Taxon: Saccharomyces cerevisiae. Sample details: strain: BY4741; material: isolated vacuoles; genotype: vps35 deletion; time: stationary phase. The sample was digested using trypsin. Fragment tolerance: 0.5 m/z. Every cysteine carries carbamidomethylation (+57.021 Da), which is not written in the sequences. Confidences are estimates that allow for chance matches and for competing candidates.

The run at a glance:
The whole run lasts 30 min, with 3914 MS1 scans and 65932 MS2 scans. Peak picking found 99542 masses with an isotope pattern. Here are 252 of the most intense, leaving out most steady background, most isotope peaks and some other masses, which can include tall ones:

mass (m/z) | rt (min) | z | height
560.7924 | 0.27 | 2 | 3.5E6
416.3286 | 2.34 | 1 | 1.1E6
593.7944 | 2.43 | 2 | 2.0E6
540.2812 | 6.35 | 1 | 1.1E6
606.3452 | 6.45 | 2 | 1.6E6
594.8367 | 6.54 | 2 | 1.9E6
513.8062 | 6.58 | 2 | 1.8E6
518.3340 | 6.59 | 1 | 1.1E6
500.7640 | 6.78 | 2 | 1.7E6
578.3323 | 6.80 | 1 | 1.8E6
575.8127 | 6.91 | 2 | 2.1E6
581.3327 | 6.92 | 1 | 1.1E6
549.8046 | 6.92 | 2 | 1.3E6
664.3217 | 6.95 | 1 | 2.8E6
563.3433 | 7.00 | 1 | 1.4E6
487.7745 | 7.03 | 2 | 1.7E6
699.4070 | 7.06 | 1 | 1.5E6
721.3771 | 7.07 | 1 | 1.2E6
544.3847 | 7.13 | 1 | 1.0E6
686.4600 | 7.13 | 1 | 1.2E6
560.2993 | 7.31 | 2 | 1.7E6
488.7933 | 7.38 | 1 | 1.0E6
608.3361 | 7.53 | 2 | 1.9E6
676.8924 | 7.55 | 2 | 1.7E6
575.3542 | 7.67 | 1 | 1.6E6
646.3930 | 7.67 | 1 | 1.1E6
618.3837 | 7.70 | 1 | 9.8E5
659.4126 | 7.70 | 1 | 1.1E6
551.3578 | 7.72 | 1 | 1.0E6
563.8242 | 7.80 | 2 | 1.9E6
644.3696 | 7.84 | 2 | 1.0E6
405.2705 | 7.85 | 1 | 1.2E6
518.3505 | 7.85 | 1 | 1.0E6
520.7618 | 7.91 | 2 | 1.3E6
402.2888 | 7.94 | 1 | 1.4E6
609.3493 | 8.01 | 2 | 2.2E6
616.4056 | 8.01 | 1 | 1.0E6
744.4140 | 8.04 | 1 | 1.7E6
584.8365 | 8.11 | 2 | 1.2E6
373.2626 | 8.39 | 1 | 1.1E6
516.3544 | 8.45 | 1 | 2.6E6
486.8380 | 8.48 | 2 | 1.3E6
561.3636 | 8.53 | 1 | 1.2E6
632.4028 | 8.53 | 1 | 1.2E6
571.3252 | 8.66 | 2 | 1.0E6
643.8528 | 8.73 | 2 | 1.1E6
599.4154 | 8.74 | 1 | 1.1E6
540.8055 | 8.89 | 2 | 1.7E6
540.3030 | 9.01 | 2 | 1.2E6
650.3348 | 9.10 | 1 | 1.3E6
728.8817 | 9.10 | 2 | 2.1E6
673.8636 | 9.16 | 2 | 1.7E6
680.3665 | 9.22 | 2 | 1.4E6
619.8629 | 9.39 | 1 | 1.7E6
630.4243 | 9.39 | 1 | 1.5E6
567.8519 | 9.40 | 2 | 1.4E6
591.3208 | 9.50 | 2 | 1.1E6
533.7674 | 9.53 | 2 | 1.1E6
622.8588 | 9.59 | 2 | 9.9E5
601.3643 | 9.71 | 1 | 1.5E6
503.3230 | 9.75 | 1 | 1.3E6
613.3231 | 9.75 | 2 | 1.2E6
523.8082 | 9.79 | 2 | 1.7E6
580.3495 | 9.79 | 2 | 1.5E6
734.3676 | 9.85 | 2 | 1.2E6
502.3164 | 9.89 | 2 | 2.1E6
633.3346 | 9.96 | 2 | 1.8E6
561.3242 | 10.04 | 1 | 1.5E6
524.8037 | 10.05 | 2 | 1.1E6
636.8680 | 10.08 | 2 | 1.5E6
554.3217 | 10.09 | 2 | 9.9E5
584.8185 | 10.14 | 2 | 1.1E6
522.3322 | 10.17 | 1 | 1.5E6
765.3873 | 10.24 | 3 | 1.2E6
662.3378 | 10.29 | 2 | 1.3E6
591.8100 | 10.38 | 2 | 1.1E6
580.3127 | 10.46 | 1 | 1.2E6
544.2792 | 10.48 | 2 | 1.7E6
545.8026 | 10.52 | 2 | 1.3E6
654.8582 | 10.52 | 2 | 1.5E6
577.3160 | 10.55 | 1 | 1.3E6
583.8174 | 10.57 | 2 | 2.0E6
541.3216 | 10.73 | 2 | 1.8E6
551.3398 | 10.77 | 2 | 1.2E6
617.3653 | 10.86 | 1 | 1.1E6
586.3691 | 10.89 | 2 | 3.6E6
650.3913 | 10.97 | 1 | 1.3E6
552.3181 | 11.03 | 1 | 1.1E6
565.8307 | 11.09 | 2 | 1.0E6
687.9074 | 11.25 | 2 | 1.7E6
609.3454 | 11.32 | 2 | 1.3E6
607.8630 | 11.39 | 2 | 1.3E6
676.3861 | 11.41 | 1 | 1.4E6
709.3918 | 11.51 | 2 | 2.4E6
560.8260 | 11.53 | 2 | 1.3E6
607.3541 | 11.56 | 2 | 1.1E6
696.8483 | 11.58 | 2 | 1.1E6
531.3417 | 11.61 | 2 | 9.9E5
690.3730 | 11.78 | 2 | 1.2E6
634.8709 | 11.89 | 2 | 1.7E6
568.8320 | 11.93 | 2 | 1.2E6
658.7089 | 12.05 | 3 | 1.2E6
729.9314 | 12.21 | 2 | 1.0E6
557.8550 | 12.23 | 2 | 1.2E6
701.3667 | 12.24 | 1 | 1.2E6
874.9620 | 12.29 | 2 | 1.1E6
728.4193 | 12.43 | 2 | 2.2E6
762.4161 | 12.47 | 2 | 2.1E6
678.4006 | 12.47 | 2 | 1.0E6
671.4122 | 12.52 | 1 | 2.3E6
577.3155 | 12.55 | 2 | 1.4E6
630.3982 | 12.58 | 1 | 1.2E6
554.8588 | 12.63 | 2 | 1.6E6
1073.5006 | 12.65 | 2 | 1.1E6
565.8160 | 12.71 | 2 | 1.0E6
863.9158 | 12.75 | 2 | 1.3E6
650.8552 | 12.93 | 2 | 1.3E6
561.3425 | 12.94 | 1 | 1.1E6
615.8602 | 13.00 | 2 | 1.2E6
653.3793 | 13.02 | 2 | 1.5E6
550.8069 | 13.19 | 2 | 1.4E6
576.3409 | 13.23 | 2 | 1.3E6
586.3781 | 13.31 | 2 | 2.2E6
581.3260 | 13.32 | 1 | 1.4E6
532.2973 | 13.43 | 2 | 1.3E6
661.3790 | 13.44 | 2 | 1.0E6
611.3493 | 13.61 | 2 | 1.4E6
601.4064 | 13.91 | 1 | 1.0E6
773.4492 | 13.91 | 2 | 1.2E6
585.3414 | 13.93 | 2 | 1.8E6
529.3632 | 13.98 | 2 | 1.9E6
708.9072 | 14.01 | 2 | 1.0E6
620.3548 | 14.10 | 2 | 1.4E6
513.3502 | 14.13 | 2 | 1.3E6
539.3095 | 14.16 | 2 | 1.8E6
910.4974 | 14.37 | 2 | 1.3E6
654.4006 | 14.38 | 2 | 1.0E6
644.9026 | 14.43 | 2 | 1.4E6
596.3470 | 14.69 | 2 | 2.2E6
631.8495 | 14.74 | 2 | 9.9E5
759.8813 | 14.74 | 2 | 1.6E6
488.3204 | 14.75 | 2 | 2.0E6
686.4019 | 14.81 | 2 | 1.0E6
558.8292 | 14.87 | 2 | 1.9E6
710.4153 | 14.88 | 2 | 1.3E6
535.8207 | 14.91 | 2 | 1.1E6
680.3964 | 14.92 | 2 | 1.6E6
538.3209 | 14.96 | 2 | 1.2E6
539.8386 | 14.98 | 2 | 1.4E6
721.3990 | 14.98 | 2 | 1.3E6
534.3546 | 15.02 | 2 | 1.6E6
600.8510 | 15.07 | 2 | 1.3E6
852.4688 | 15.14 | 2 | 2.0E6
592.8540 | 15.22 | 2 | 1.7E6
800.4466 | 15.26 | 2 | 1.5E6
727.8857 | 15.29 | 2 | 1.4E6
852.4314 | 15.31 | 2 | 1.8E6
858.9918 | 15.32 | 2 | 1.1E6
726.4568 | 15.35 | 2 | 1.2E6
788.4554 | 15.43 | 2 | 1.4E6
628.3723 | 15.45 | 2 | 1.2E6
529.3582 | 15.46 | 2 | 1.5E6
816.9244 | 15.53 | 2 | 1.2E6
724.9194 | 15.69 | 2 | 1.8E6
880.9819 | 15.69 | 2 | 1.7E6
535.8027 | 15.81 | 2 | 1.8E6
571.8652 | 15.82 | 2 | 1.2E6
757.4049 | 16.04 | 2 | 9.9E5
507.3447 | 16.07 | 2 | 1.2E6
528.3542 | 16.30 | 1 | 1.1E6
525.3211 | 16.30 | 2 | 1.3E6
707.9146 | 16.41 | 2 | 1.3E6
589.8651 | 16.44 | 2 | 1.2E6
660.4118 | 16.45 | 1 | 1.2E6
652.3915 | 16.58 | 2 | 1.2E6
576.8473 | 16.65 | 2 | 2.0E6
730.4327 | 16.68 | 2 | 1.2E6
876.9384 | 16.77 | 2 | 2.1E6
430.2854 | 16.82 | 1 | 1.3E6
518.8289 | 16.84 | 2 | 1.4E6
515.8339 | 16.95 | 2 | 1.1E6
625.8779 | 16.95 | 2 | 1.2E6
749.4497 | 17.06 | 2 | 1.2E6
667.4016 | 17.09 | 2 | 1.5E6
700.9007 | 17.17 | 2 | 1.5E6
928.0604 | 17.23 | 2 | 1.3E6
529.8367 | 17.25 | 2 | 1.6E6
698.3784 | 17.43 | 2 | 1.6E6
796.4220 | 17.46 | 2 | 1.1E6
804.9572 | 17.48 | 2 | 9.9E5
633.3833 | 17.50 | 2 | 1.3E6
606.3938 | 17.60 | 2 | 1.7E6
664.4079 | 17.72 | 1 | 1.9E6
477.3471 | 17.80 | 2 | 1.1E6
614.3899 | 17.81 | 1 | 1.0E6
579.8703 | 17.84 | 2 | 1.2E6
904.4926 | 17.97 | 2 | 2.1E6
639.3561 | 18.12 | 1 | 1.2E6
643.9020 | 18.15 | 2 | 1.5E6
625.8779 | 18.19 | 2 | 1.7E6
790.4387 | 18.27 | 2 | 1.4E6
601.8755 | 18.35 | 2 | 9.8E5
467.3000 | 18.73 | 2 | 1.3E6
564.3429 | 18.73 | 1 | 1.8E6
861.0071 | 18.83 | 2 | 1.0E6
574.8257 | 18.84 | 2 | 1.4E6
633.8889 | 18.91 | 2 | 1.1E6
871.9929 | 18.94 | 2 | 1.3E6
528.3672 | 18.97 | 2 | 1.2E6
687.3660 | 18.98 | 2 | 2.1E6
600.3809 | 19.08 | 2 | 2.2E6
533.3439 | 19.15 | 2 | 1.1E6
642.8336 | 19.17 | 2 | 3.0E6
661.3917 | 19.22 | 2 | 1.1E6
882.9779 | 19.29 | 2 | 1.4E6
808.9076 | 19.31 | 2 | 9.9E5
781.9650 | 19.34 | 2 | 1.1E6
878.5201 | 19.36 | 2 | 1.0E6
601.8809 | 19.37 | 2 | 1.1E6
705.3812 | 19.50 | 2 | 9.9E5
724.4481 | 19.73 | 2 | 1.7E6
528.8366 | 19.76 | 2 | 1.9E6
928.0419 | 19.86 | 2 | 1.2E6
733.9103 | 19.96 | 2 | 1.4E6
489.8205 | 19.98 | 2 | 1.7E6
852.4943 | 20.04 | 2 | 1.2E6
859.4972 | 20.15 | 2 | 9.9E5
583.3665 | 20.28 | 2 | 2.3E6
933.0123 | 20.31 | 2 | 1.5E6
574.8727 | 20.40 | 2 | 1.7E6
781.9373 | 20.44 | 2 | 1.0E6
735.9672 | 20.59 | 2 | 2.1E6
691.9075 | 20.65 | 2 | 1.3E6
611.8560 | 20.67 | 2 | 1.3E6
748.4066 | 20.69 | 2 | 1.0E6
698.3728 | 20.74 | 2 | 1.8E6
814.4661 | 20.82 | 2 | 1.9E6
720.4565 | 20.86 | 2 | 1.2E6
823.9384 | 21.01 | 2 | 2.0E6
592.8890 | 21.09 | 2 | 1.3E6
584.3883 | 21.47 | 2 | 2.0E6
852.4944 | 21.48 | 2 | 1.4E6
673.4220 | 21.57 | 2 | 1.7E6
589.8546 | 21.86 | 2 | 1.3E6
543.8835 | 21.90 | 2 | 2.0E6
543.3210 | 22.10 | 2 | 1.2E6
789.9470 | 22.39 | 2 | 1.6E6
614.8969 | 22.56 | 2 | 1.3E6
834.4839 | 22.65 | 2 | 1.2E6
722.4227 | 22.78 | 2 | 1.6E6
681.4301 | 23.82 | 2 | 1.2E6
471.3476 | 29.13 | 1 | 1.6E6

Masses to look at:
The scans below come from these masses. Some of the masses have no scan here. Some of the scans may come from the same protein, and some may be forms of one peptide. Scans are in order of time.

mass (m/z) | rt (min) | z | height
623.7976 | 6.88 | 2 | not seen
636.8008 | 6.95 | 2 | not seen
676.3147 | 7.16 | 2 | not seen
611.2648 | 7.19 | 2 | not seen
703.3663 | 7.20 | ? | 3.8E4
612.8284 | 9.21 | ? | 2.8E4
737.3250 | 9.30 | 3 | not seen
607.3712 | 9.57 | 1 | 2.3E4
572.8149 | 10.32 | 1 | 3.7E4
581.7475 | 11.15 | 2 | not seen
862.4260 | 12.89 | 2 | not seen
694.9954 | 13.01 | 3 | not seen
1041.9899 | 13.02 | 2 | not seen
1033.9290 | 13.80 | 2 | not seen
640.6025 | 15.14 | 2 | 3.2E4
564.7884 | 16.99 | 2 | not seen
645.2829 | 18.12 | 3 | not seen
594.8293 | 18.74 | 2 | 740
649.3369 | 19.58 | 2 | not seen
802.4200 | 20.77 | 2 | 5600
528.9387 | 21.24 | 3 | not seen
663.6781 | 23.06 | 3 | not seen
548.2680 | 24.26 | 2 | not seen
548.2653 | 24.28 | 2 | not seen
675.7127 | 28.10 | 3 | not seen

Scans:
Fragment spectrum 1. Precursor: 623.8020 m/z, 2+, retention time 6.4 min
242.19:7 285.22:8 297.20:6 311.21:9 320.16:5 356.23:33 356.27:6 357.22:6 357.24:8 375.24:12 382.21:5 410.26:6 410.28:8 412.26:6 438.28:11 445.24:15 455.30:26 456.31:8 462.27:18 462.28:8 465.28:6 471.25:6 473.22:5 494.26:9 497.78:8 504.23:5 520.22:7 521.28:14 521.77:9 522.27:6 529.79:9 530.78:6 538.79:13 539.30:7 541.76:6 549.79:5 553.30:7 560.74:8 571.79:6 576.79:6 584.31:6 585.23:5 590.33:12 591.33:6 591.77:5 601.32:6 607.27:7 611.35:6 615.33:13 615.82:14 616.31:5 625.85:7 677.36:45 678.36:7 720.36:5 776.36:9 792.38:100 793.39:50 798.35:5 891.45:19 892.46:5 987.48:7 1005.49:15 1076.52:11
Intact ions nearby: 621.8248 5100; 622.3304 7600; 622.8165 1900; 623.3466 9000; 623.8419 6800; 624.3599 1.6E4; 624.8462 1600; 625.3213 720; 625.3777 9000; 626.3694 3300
Putative peptide: AVANVDSQSNNK
Estimated confidence: 0.99
From: ARS-binding factor 1 (ABF1, P14164)
Fragment ions: 242.19 b3 | 356.23 b4 | 375.24 y3 | 438.28 b5-NH3 | 445.24 y4-NH3 | 455.30 b5 | 456.31 b5 M+1 | 462.27 y4 | 494.26 y9-H2O(2+) | 529.79 y10-H2O(2+) | 538.79 y10(2+) | 553.30 b6-NH3 | 590.33 y5 | 591.33 y5 M+1 | 677.36 y6 | 678.36 y6 M+1 | 792.38 y7 | 793.39 y7 M+1 | 891.45 y8 | 892.46 y8 M+1 | 987.48 y9-H2O | 1005.49 y9 | 1076.52 y10

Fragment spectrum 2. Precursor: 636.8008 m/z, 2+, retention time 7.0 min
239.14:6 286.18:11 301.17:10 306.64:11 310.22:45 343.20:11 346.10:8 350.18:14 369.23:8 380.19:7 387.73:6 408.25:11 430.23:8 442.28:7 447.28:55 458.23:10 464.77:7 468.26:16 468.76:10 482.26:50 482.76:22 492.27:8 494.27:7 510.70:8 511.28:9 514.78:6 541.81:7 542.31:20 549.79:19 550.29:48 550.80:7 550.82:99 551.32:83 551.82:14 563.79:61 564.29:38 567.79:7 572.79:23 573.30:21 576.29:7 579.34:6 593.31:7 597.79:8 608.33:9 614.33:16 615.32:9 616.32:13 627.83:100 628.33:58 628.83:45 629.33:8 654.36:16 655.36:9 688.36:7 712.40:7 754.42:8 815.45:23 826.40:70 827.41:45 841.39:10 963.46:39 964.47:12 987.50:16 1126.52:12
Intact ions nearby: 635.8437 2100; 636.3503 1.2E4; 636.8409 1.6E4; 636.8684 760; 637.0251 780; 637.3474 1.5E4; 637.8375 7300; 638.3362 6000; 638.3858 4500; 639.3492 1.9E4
Putative peptide: GDIGDRPDHYK
Estimated confidence: 0.99
From: Alpha-1,2-mannosyltransferase MNN2 (MNN2, P38069)
Fragment ions: 286.18 b3 | 310.22 y2 | 343.20 b4 | 408.25 y6(2+) | 447.28 y3 | 458.23 b5 | 482.26 b9(2+) | 494.27 y8(2+) | 541.81 y9-H2O(2+) | 550.82 y9(2+) | 563.79 b10(2+) | 608.33 y10(2+) | 614.33 b6 | 627.83 p-H2O(2+) | 815.45 y6 | 826.40 b8 | 827.41 b8 M+1 | 963.46 b9 | 964.47 b9 M+1 | 987.50 y8 | 1126.52 b10

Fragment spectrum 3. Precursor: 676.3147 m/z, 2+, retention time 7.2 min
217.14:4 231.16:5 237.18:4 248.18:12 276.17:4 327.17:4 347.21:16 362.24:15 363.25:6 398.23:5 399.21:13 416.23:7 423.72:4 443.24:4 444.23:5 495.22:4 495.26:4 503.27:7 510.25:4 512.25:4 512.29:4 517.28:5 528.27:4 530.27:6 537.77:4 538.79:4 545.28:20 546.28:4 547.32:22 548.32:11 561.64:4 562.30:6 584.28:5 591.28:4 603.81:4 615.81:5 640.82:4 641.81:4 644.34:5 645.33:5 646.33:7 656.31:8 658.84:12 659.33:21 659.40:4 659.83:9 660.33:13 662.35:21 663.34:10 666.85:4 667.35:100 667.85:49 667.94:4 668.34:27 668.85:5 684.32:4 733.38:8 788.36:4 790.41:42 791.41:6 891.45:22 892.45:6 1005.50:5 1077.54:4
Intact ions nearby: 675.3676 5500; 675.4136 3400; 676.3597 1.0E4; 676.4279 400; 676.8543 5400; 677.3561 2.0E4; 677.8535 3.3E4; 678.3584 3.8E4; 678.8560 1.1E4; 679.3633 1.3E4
Putative peptide: QFANTGAN(deam)GQTNK
Estimated confidence: 0.98
From: Casein kinase I homolog 2 (YCK2, P23292)
Fragment ions: 248.18 a2 | 276.17 b2 | 347.21 b3 | 362.24 y3 | 443.24 b4-H2O | 444.23 b4-NH3 | 503.27 y10(2+) | 545.28 b5-NH3 | 546.28 b5-NH3 M+1 | 547.32 y5 | 548.32 y5 M+1 | 562.30 b5 | 591.28 a6 | 644.34 y6-H2O | 662.35 y6 | 663.34 y6 M+1 | 667.35 p-H2O(2+) | 733.38 y7 | 788.36 b8-NH3 | 790.41 y8 | 791.41 y8 M+1 | 891.45 y9 | 892.45 y9 M+1 | 1005.50 y10

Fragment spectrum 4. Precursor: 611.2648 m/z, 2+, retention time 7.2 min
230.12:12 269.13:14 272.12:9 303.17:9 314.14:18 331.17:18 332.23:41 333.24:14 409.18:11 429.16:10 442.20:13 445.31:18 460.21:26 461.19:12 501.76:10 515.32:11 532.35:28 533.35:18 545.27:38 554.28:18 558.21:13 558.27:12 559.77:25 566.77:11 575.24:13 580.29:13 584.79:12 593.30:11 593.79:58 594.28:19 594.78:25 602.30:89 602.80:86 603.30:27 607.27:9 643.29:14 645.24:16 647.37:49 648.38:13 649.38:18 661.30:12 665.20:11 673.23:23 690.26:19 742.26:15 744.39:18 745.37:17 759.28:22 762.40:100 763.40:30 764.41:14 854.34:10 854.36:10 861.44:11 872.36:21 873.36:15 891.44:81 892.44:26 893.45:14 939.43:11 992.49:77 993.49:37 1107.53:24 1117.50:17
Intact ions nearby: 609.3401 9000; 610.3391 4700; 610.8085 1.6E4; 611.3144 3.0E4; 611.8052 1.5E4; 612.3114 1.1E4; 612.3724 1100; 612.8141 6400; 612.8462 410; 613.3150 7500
Putative peptide: NDTEDDSINKA
Estimated confidence: 0.99
From: ARS-binding factor 1 (ABF1, P14164)
Fragment ions: 230.12 b2 | 303.17 a3 | 314.14 b3-NH3 | 331.17 b3 | 332.23 y3 | 442.20 b4-H2O | 445.31 y4 | 460.21 b4 | 515.32 y5-NH3 | 532.35 y5 | 554.28 y10(2+) | 558.21 b5-NH3 | 575.24 b5 | 602.30 p-H2O(2+) | 647.37 y6 | 648.38 y6 M+1 | 673.23 b6-NH3 | 690.26 b6 | 744.39 y7-H2O | 759.28 b7-H2O | 762.40 y7 | 763.40 y7 M+1 | 872.36 b8-H2O | 891.44 y8 | 892.44 y8 M+1 | 992.49 y9 | 993.49 y9 M+1 | 1107.53 y10

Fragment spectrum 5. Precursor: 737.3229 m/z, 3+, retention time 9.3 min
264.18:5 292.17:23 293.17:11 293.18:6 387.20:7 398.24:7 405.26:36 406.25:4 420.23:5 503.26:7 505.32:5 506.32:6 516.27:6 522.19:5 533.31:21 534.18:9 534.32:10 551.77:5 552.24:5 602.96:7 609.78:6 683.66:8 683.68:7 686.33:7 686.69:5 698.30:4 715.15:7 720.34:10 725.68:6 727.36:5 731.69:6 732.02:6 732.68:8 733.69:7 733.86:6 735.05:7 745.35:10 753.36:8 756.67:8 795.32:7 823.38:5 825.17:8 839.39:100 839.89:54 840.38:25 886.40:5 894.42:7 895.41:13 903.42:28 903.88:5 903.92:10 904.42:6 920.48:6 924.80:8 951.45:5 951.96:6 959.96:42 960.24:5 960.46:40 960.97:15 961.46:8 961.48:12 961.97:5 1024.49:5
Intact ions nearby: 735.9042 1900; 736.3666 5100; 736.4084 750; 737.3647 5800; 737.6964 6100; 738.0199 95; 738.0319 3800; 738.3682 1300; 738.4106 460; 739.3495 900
Putative peptide: YQLQPDDSHYDEEREASK
Estimated confidence: 0.60
Could also be: anything else (0.40)
From: Casein kinase I homolog 2 (YCK2, P23292), if the peptide is right
Fragment ions: 264.18 a2 | 292.17 b2 | 387.20 b3-H2O | 405.26 b3 | 406.25 b3 M+1 | 516.27 b4-NH3 | 533.31 b4 | 534.18 b4 M+1 | 727.36 b6-H2O | 745.35 b6 | 839.39 y14(2+) | 903.42 y15(2+) | 959.96 y16(2+)

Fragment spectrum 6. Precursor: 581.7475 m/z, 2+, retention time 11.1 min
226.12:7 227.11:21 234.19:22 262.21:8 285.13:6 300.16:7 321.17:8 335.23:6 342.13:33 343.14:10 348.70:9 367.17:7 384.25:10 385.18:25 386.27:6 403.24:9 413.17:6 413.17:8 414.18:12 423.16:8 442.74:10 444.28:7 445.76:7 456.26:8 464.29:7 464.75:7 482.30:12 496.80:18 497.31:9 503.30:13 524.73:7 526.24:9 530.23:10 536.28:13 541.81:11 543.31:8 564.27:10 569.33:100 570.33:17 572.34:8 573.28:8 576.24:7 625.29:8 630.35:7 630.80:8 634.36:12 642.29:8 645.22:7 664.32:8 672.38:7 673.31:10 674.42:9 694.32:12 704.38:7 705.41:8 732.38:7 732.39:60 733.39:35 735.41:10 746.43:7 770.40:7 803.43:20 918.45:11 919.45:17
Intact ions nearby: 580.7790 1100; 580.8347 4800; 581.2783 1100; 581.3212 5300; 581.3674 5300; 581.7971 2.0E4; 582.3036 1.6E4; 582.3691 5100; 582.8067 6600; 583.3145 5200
Putative peptide: EDDAYSFTSK
Estimated confidence: 0.99
From: ER degradation-enhancing alpha-mannosidase-like protein 1 (MNL1, P38888)
Fragment ions: 227.11 b2-H2O | 234.19 y2 | 335.23 y3 | 342.13 b3-H2O | 403.24 a4 | 413.17 b4-H2O | 464.29 y4-H2O | 482.30 y4 | 569.33 y5 | 570.33 y5 M+1 | 576.24 b5-H2O | 732.39 y6 | 733.39 y6 M+1 | 803.43 y7 | 918.45 y8

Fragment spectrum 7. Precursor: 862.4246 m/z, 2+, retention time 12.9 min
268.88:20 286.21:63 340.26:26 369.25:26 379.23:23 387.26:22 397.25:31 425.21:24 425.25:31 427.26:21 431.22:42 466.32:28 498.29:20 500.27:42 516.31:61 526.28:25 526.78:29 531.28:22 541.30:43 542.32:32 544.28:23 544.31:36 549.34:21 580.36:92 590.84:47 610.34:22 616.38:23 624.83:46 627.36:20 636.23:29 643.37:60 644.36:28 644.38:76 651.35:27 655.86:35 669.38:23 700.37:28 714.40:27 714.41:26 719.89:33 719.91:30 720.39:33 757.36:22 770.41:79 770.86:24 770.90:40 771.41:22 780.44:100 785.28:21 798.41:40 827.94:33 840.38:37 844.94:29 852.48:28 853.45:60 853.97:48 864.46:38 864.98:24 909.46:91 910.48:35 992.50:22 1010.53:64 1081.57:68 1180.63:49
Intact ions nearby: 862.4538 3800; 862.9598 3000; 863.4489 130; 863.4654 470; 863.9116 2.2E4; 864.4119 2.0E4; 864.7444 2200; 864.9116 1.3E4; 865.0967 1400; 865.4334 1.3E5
Putative peptide: ALTEEVATEAENYRK
Estimated confidence: 0.99
From: Helicase SEN1 (SEN1, Q00416)
Fragment ions: 286.21 b3 | 387.26 a4 | 397.25 b4-H2O | 466.32 y3 | 516.31 a5 | 526.28 b5-H2O | 541.30 y9(2+) | 544.31 b5 | 580.36 y4 | 590.84 y10(2+) | 643.37 b6 | 644.36 b6 M+1 | 714.40 b7 | 719.89 y12(2+) | 770.41 y13(2+) | 780.44 y6 | 853.45 p-H2O(2+) | 909.46 y7 | 910.48 y7 M+1 | 992.50 y8-H2O | 1010.53 y8 | 1081.57 y9 | 1180.63 y10

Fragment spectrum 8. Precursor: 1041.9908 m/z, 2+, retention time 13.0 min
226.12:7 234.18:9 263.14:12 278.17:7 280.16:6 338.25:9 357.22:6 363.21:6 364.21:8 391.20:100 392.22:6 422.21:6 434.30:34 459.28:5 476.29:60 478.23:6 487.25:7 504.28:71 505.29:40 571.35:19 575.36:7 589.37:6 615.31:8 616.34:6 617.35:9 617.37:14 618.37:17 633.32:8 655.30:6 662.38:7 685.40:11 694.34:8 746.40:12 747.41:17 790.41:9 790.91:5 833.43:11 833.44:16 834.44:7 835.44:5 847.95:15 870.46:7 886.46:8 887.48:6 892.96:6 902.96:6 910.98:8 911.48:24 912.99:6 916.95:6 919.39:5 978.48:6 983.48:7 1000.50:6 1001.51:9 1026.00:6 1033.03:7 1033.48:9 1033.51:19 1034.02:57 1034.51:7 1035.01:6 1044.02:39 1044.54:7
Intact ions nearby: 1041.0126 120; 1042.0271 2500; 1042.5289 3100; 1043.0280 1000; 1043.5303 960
Putative peptide: FDQILESSYNNSNHTVSK
Estimated confidence: 0.99
From: ARS-binding factor 1 (ABF1, P14164)
Fragment ions: 234.18 y2 | 263.14 b2 | 363.21 a3 | 391.20 b3 | 392.22 b3 M+1 | 434.30 y4 | 476.29 a4 | 487.25 b4-NH3 | 504.28 b4 | 571.35 y5 | 589.37 a5 | 617.37 b5 | 685.40 y6 | 746.40 b6 | 790.41 y14(2+) | 833.44 b7 | 834.44 b7 M+1 | 886.46 y8 | 887.48 y8 M+1 | 910.98 y16(2+) | 983.48 y9-NH3 | 1000.50 y9 | 1033.03 p-H2O(2+)

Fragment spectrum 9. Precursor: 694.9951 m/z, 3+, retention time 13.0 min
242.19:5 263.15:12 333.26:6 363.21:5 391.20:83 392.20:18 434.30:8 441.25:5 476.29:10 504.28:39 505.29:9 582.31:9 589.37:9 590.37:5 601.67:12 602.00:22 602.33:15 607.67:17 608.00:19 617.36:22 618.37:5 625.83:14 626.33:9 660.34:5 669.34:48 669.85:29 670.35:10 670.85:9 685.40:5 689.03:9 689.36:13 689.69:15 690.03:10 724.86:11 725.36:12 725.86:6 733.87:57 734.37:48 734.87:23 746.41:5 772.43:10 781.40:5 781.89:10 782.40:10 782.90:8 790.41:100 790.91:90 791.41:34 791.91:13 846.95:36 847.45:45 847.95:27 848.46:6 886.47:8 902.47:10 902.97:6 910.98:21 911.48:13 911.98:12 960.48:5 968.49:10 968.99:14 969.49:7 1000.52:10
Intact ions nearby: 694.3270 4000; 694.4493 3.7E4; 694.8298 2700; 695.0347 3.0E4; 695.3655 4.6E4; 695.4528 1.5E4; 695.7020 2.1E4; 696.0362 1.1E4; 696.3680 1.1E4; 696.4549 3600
Same neutral mass as scan 8, in a different charge state and at about the same time. Recurring here: that scan's b5, b6, y4, y6, y8, y9, y14(2+) and y16(2+).
Putative peptide: FDQILESSYNNSNHTVSK
Estimated confidence: 0.99
From: ARS-binding factor 1 (ABF1, P14164)
Fragment ions: 263.15 b2 | 333.26 y3 | 363.21 a3 | 391.20 b3 | 392.20 b3 M+1 | 434.30 y4 | 476.29 a4 | 504.28 b4 | 505.29 b4 M+1 | 582.31 y10(2+) | 589.37 a5 | 608.00 y16(3+) | 617.36 b5 | 618.37 b5 M+1 | 625.83 y11(2+) | 660.34 y12-H2O(2+) | 669.34 y12(2+) | 685.40 y6 | 689.36 p-H2O(3+) | 733.87 y13(2+) | 746.41 b6 | 772.43 y7 | 781.40 y14-H2O(2+) | 790.41 y14(2+) | 846.95 y15(2+) | 886.47 y8 | 910.98 y16(2+) | 968.49 y17(2+) | 1000.52 y9

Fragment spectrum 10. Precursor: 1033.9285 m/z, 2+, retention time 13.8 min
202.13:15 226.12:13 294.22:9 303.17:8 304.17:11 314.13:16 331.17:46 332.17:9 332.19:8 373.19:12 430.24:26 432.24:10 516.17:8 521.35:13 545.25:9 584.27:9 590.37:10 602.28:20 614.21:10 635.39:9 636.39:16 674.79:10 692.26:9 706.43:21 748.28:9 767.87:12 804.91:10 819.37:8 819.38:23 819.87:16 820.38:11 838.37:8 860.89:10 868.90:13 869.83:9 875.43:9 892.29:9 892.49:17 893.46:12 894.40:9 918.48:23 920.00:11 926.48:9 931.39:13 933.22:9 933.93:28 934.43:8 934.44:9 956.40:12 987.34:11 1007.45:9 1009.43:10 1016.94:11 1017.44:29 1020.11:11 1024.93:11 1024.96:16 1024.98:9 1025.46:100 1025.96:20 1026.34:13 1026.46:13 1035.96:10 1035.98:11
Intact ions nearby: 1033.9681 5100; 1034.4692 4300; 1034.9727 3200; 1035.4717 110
Putative peptide: SNEVN(deam)GNNDDDADANNIFK
Estimated confidence: 0.95
From: ARS-binding factor 1 (ABF1, P14164)
Fragment ions: 202.13 b2 | 294.22 y2 | 303.17 a3 | 314.13 b3-NH3 | 331.17 b3 | 430.24 b4 | 521.35 y4 | 545.25 b5 | 584.27 b6-H2O | 602.28 b6 | 635.39 y5 | 706.43 y6 | 819.38 y15(2+) | 868.90 y16(2+) | 875.43 y8-NH3 | 892.49 y8 | 893.46 y8 M+1 | 1007.45 y9 | 1024.96 p-H2O(2+)

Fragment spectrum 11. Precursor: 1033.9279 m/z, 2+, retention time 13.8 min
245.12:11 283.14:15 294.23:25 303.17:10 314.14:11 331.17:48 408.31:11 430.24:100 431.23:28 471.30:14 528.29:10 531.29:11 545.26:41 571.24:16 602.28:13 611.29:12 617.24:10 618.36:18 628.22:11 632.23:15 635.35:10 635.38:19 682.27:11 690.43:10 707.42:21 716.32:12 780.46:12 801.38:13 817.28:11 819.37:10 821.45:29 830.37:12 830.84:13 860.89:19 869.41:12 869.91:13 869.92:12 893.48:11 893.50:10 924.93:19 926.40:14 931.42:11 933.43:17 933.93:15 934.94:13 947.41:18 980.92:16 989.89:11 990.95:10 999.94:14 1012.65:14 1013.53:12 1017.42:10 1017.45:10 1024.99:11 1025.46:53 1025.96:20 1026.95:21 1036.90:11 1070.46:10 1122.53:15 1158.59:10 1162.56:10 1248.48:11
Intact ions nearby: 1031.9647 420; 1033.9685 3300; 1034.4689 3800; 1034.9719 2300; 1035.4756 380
The same precursor as scan 10 and at about the same time. The peaks in common include that scan's b3, b4, b5, b6, y2, y5 and y15(2+).
Putative peptide: SNEVN(deam)GNNDDDADANNIFK
Estimated confidence: 0.95
From: ARS-binding factor 1 (ABF1, P14164)
Fragment ions: 294.23 y2 | 303.17 a3 | 314.14 b3-NH3 | 331.17 b3 | 430.24 b4 | 431.23 b4 M+1 | 528.29 b5-NH3 | 545.26 b5 | 602.28 b6 | 618.36 y5-NH3 | 635.38 y5 | 716.32 b7 | 819.37 y15(2+) | 821.45 y7 | 830.37 b8 | 933.43 y17(2+) | 1024.99 p-H2O(2+) | 1122.53 y10

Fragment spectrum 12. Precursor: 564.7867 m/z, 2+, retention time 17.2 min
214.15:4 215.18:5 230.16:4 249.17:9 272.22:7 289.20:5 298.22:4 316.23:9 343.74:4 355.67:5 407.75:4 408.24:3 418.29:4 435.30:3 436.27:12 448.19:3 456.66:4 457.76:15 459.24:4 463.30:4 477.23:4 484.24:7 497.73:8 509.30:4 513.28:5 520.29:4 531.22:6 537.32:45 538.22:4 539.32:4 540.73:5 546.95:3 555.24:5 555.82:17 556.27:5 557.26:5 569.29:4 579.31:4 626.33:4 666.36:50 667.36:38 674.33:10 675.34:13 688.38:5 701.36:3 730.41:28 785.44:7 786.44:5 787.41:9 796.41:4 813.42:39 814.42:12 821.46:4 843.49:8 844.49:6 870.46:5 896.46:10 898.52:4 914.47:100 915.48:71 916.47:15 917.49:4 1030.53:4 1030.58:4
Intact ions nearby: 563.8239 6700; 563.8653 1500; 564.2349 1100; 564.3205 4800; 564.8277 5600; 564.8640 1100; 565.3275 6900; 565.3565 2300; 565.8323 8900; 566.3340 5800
Putative peptide: TITFETFGGR
Estimated confidence: 0.99
From: ER degradation-enhancing alpha-mannosidase-like protein 1 (MNL1, P38888)
Fragment ions: 214.15 y2-H2O | 272.22 y3-NH3 | 289.20 y3 | 298.22 b3-H2O | 316.23 b3 | 418.29 y4-H2O | 435.30 a4 | 436.27 y4 | 457.76 y8(2+) | 463.30 b4 | 520.29 y5-NH3 | 537.32 y5 | 538.22 y5 M+1 | 555.82 p-H2O(2+) | 666.36 y6 | 675.34 b6-H2O | 796.41 y7-NH3 | 813.42 y7 | 814.42 y7 M+1 | 896.46 y8-H2O | 914.47 y8 | 915.48 y8 M+1

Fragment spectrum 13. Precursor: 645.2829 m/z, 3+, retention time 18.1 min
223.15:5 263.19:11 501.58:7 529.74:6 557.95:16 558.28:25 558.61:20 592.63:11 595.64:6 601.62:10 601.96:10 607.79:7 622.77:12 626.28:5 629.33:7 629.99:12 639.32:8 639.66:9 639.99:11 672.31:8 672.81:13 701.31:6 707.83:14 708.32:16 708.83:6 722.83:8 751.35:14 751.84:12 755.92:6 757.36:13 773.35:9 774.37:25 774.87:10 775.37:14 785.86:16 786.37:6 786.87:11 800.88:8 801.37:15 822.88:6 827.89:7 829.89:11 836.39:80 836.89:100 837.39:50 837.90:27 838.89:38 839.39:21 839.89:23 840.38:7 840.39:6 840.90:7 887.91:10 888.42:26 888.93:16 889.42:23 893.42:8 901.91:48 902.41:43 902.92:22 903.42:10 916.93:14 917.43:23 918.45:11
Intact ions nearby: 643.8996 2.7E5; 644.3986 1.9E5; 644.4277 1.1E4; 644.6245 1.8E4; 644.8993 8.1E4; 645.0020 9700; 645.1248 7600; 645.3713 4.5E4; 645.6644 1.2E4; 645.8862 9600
Putative peptide: TGVEGYHDEDGFHGVAML
Estimated confidence: 0.99
From: Alpha-1,2-mannosyltransferase MNN2 (MNN2, P38069)
Fragment ions: 263.19 y2 | 639.66 p-H2O(3+) | 722.83 b13(2+) | 751.35 b14(2+) | 774.37 y7 or y14(2+) | 800.88 b15(2+) | 836.39 b16(2+) | 838.89 y15(2+) | 888.42 y16(2+) | 901.91 b17(2+) | 916.93 y17(2+)

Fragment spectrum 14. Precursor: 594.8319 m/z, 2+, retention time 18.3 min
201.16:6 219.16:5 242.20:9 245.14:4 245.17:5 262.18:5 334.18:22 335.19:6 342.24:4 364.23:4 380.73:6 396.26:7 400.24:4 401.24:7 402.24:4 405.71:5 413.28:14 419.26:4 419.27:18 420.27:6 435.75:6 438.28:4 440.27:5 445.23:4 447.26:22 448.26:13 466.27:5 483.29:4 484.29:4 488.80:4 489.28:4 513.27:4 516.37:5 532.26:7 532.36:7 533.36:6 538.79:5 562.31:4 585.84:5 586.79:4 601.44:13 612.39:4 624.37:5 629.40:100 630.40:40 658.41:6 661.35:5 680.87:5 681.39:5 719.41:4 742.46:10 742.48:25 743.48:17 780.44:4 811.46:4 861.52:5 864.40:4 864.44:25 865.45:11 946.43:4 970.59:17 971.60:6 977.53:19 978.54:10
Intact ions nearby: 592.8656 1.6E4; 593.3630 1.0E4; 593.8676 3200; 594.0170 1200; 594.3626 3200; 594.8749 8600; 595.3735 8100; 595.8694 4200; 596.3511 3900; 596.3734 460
Putative peptide: FADILPGQLSK
Estimated confidence: 0.98
From: Helicase SEN1 (SEN1, Q00416)
Fragment ions: 201.16 b2-H2O | 219.16 b2 | 334.18 b3 | 419.27 a4 | 447.26 b4 | 612.39 y6-NH3 | 629.40 y6 | 630.40 y6 M+1 | 742.48 y7 | 970.59 y9 | 971.60 y9 M+1

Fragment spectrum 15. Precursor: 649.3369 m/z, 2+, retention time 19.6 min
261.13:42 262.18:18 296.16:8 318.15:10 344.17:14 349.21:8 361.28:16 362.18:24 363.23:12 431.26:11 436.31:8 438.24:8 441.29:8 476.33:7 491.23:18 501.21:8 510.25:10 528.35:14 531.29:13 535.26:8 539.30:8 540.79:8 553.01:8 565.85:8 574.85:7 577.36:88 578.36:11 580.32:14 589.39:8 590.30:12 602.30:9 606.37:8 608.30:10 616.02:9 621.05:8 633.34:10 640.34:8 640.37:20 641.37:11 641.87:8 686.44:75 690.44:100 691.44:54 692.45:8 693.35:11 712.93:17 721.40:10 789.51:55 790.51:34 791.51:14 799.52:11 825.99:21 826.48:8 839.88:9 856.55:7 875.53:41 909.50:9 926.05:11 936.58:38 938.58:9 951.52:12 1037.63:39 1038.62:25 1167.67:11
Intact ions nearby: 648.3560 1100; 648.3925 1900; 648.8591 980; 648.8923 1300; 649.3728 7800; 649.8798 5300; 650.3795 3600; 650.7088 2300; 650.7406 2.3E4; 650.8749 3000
Putative peptide: METFVLSETLK
Estimated confidence: 0.99
From: ER degradation-enhancing alpha-mannosidase-like protein 1 (MNL1, P38888)
Fragment ions: 261.13 b2 | 344.17 b3-H2O | 361.28 y3 | 362.18 b3 | 491.23 b4-H2O | 574.85 y10-H2O(2+) | 577.36 y5 | 578.36 y5 M+1 | 580.32 a5 | 590.30 b5-H2O | 608.30 b5 | 640.37 p-H2O(2+) | 690.44 y6 | 691.44 y6 M+1 | 721.40 b6 | 789.51 y7 | 790.51 y7 M+1 | 909.50 a8 | 936.58 y8 | 1037.63 y9 | 1038.62 y9 M+1

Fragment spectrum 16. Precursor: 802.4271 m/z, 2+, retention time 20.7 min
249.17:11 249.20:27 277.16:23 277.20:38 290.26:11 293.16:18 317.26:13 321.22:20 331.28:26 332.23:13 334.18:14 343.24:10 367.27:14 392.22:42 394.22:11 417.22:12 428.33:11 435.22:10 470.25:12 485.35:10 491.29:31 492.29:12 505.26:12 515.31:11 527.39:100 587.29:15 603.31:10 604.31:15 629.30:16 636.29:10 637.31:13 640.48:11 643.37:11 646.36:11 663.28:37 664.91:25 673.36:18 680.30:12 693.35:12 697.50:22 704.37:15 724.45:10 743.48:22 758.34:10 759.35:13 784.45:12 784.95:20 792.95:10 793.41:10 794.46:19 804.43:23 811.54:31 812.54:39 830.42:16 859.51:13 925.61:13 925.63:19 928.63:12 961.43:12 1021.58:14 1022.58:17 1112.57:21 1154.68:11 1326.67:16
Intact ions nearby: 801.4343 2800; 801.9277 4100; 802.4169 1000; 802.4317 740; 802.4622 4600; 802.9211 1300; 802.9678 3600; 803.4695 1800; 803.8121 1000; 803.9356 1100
Putative peptide: FEGTNMINGLPVAIK
Estimated confidence: 0.99
From: Casein kinase I homolog 2 (YCK2, P23292)
Fragment ions: 249.20 a2 | 277.20 b2 | 331.28 y3 | 334.18 b3 | 417.22 b4-H2O | 435.22 b4 | 527.39 y5 | 640.48 y6 | 663.28 b6-NH3 | 680.30 b6 | 697.50 y7 | 811.54 y8 | 1326.67 b13-H2O

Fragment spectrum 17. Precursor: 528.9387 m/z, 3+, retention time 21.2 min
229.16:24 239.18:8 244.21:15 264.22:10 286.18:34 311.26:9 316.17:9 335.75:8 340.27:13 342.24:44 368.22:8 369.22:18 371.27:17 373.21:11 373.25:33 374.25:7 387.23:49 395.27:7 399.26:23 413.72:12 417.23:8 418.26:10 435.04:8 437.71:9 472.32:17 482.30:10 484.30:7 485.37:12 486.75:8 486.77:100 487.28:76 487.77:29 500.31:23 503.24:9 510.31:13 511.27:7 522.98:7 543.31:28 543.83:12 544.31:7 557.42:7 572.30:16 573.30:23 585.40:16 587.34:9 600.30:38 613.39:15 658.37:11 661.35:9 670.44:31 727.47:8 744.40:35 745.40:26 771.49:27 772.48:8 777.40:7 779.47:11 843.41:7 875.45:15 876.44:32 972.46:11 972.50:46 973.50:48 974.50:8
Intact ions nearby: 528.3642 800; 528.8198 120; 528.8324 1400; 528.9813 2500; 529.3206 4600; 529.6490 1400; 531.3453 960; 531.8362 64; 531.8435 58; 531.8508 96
Putative peptide: TGLDLLPMSFHPEK
Estimated confidence: 0.99
From: ER degradation-enhancing alpha-mannosidase-like protein 1 (MNL1, P38888)
Fragment ions: 244.21 a3 | 369.22 b4-H2O | 373.25 y3 | 374.25 y3 M+1 | 387.23 b4 | 472.32 a5 | 482.30 b5-H2O | 486.77 y8(2+) | 500.31 b5 | 510.31 y4 | 522.98 p-H2O(3+) | 543.31 y9(2+) | 585.40 a6 | 600.30 y10(2+) | 613.39 b6 | 744.40 y6 | 875.45 y7 | 972.50 y8

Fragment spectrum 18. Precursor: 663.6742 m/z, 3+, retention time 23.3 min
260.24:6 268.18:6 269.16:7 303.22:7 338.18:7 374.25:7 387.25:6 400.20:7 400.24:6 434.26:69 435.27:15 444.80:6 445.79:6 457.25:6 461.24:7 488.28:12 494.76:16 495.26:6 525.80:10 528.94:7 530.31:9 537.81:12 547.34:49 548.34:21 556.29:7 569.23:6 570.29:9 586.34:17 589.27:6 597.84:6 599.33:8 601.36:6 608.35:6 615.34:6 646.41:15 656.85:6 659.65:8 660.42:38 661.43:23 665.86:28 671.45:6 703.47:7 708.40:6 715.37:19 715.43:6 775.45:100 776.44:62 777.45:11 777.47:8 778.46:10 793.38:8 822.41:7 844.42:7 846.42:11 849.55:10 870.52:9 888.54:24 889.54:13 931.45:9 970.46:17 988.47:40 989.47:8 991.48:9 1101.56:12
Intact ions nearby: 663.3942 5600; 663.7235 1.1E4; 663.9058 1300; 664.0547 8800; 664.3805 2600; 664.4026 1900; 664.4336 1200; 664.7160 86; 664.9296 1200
Putative peptide: VSHYVEESGLLDILMQR
Estimated confidence: 0.99
From: ARS-binding factor 1 (ABF1, P14164)
Fragment ions: 303.22 y2 | 434.26 y3 | 435.27 y3 M+1 | 444.80 y7(2+) | 457.25 b8-H2O(2+) | 494.76 b9(2+) | 547.34 y4 | 548.34 y4 M+1 | 586.34 b5 | 660.42 y5 | 715.37 b6 | 775.45 y6 | 776.44 y6 M+1 | 844.42 b7 | 870.52 y7-H2O | 888.54 y7 | 889.54 y7 M+1 | 931.45 b8 | 970.46 b9-H2O | 988.47 b9 | 989.47 b9 M+1 | 1101.56 b10

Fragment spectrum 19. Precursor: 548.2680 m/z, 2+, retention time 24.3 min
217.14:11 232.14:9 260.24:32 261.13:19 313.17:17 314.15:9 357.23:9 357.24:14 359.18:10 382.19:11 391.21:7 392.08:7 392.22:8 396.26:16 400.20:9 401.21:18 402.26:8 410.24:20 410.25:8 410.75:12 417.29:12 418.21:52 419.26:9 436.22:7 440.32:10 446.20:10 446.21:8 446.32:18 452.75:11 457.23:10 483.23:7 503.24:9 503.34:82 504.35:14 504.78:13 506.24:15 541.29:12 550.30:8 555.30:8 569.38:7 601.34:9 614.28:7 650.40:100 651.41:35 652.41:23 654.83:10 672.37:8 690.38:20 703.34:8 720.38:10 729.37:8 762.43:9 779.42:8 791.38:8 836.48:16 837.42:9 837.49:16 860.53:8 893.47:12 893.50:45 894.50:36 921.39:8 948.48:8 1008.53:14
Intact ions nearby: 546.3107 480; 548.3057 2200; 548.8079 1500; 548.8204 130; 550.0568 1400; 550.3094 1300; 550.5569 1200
Putative peptide: SN(deam)GWFGWLK
Estimated confidence: 0.60
Could also be: anything else (0.40)
From: COPII coat assembly protein SEC16 (SEC16, P48415), if the peptide is right
Fragment ions: 232.14 a3 | 260.24 y2 | 446.20 b4 | 446.32 y3 | 503.34 y4 | 504.35 y4 M+1 | 504.78 y8(2+) | 650.40 y5 | 651.41 y5 M+1 | 836.48 y6 | 837.42 y6 M+1 | 893.50 y7 | 1008.53 y8

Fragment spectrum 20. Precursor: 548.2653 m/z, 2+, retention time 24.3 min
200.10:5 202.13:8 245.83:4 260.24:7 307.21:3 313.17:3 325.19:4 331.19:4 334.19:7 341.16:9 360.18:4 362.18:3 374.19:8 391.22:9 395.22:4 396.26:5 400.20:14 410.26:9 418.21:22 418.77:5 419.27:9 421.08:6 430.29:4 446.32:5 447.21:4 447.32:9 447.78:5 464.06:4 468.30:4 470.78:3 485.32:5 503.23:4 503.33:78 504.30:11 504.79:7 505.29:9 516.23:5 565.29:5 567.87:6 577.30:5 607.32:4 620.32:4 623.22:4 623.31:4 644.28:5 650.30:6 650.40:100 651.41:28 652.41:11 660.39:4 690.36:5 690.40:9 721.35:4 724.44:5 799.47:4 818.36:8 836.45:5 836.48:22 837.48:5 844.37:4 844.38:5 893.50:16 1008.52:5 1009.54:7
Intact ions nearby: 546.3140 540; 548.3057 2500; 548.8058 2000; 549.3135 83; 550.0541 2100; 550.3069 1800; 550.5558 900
Putative peptide: SN(deam)GWFGWLK
Estimated confidence: 0.95
From: COPII coat assembly protein SEC16 (SEC16, P48415)
Fragment ions: 260.24 y2 | 418.21 a4 | 446.32 y3 | 447.32 y7(2+) | 485.32 y4-H2O | 503.33 y4 | 504.30 y4 M+1 | 504.79 y8(2+) | 565.29 a5 | 650.30 b6 | 650.40 y5 | 651.41 y5 M+1 | 818.36 b7-H2O | 836.48 y6 | 837.48 y6 M+1 | 893.50 y7 | 1008.52 y8

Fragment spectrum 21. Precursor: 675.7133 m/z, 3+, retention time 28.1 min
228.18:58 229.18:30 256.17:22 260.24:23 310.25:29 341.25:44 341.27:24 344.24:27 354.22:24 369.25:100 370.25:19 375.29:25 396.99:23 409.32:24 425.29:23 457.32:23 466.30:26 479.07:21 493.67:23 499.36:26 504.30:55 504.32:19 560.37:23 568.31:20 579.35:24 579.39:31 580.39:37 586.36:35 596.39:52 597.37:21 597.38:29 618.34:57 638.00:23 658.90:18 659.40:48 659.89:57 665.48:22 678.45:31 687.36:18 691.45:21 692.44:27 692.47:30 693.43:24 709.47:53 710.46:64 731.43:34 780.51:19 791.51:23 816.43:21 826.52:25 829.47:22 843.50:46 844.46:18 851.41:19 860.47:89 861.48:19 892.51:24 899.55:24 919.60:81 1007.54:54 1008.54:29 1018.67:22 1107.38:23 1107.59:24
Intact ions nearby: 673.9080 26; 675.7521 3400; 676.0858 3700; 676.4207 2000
Putative peptide: LNIPTGIPLVFELDENLK
Estimated confidence: 0.90
Fragment ions: 228.18 b2 | 260.24 y2 | 341.25 b3 | 504.30 y8(2+) | 579.39 b6-NH3 | 596.39 b6 | 597.37 b6 M+1 | 618.34 y5 | 658.90 y11(2+) | 691.45 b7-H2O | 692.47 b7-NH3 | 709.47 b7 | 731.43 y6 | 826.52 b15(2+) | 860.47 y7 | 861.48 y7 M+1 | 899.55 y16(2+) | 919.60 b9 | 1007.54 y8 | 1008.54 y8 M+1 | 1018.67 b10

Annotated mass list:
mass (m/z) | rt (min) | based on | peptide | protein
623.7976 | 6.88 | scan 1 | AVANVDSQSNNK | ABF1
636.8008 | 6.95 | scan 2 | GDIGDRPDHYK | MNN2
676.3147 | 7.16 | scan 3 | QFANTGAN(deam)GQTNK | YCK2
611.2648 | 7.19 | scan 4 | NDTEDDSINKA | ABF1
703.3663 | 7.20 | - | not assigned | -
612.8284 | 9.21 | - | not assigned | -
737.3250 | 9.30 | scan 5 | YQLQPDDSHYDEEREASK (uncertain) | YCK2, if the peptide is right
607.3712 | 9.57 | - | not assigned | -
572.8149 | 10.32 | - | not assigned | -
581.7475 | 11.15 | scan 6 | EDDAYSFTSK | MNL1
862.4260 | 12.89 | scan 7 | ALTEEVATEAENYRK | SEN1
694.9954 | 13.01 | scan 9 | FDQILESSYNNSNHTVSK | ABF1
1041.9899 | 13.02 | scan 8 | FDQILESSYNNSNHTVSK | ABF1
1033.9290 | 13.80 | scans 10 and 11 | SNEVN(deam)GNNDDDADANNIFK | ABF1
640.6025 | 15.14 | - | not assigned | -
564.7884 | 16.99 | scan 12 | TITFETFGGR | MNL1
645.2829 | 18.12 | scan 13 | TGVEGYHDEDGFHGVAML | MNN2
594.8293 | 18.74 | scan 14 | FADILPGQLSK | SEN1
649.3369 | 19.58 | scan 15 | METFVLSETLK | MNL1
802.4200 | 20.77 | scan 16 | FEGTNMINGLPVAIK | YCK2
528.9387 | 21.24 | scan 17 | TGLDLLPMSFHPEK | MNL1
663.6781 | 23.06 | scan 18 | VSHYVEESGLLDILMQR | ABF1
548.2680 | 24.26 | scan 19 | SN(deam)GWFGWLK (uncertain) | SEC16, if the peptide is right
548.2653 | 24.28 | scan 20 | SN(deam)GWFGWLK | SEC16
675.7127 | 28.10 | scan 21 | LNIPTGIPLVFELDENLK | -

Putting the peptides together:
- Scans 1, 4, 8, 9, 10, 11 and 18: 5 peptides of ARS-binding factor 1 (ABF1, P14164). These scans cover residues 161-179, 187-197, 250-261, 366-383 and 386-402 of its 731 residues.
- Scans 2 and 13: 2 peptides of Alpha-1,2-mannosyltransferase MNN2 (MNN2, P38069). These scans cover residues 113-123 and 420-437 of its 597 residues.
- Scans 3 and 16: 2 peptides of Casein kinase I homolog 2 (YCK2, P23292). These scans cover residues 91-105 and 496-508 of its 546 residues. Scan 5 may belong here too.
- Scans 6, 12, 15 and 17: 4 peptides of ER degradation-enhancing alpha-mannosidase-like protein 1 (MNL1, P38888). These scans cover residues 21-30, 251-264, 462-472 and 674-683 of its 796 residues.
- Scans 7 and 14: 2 peptides of Helicase SEN1 (SEN1, Q00416). These scans cover residues 648-658 and 915-929 of its 2231 residues.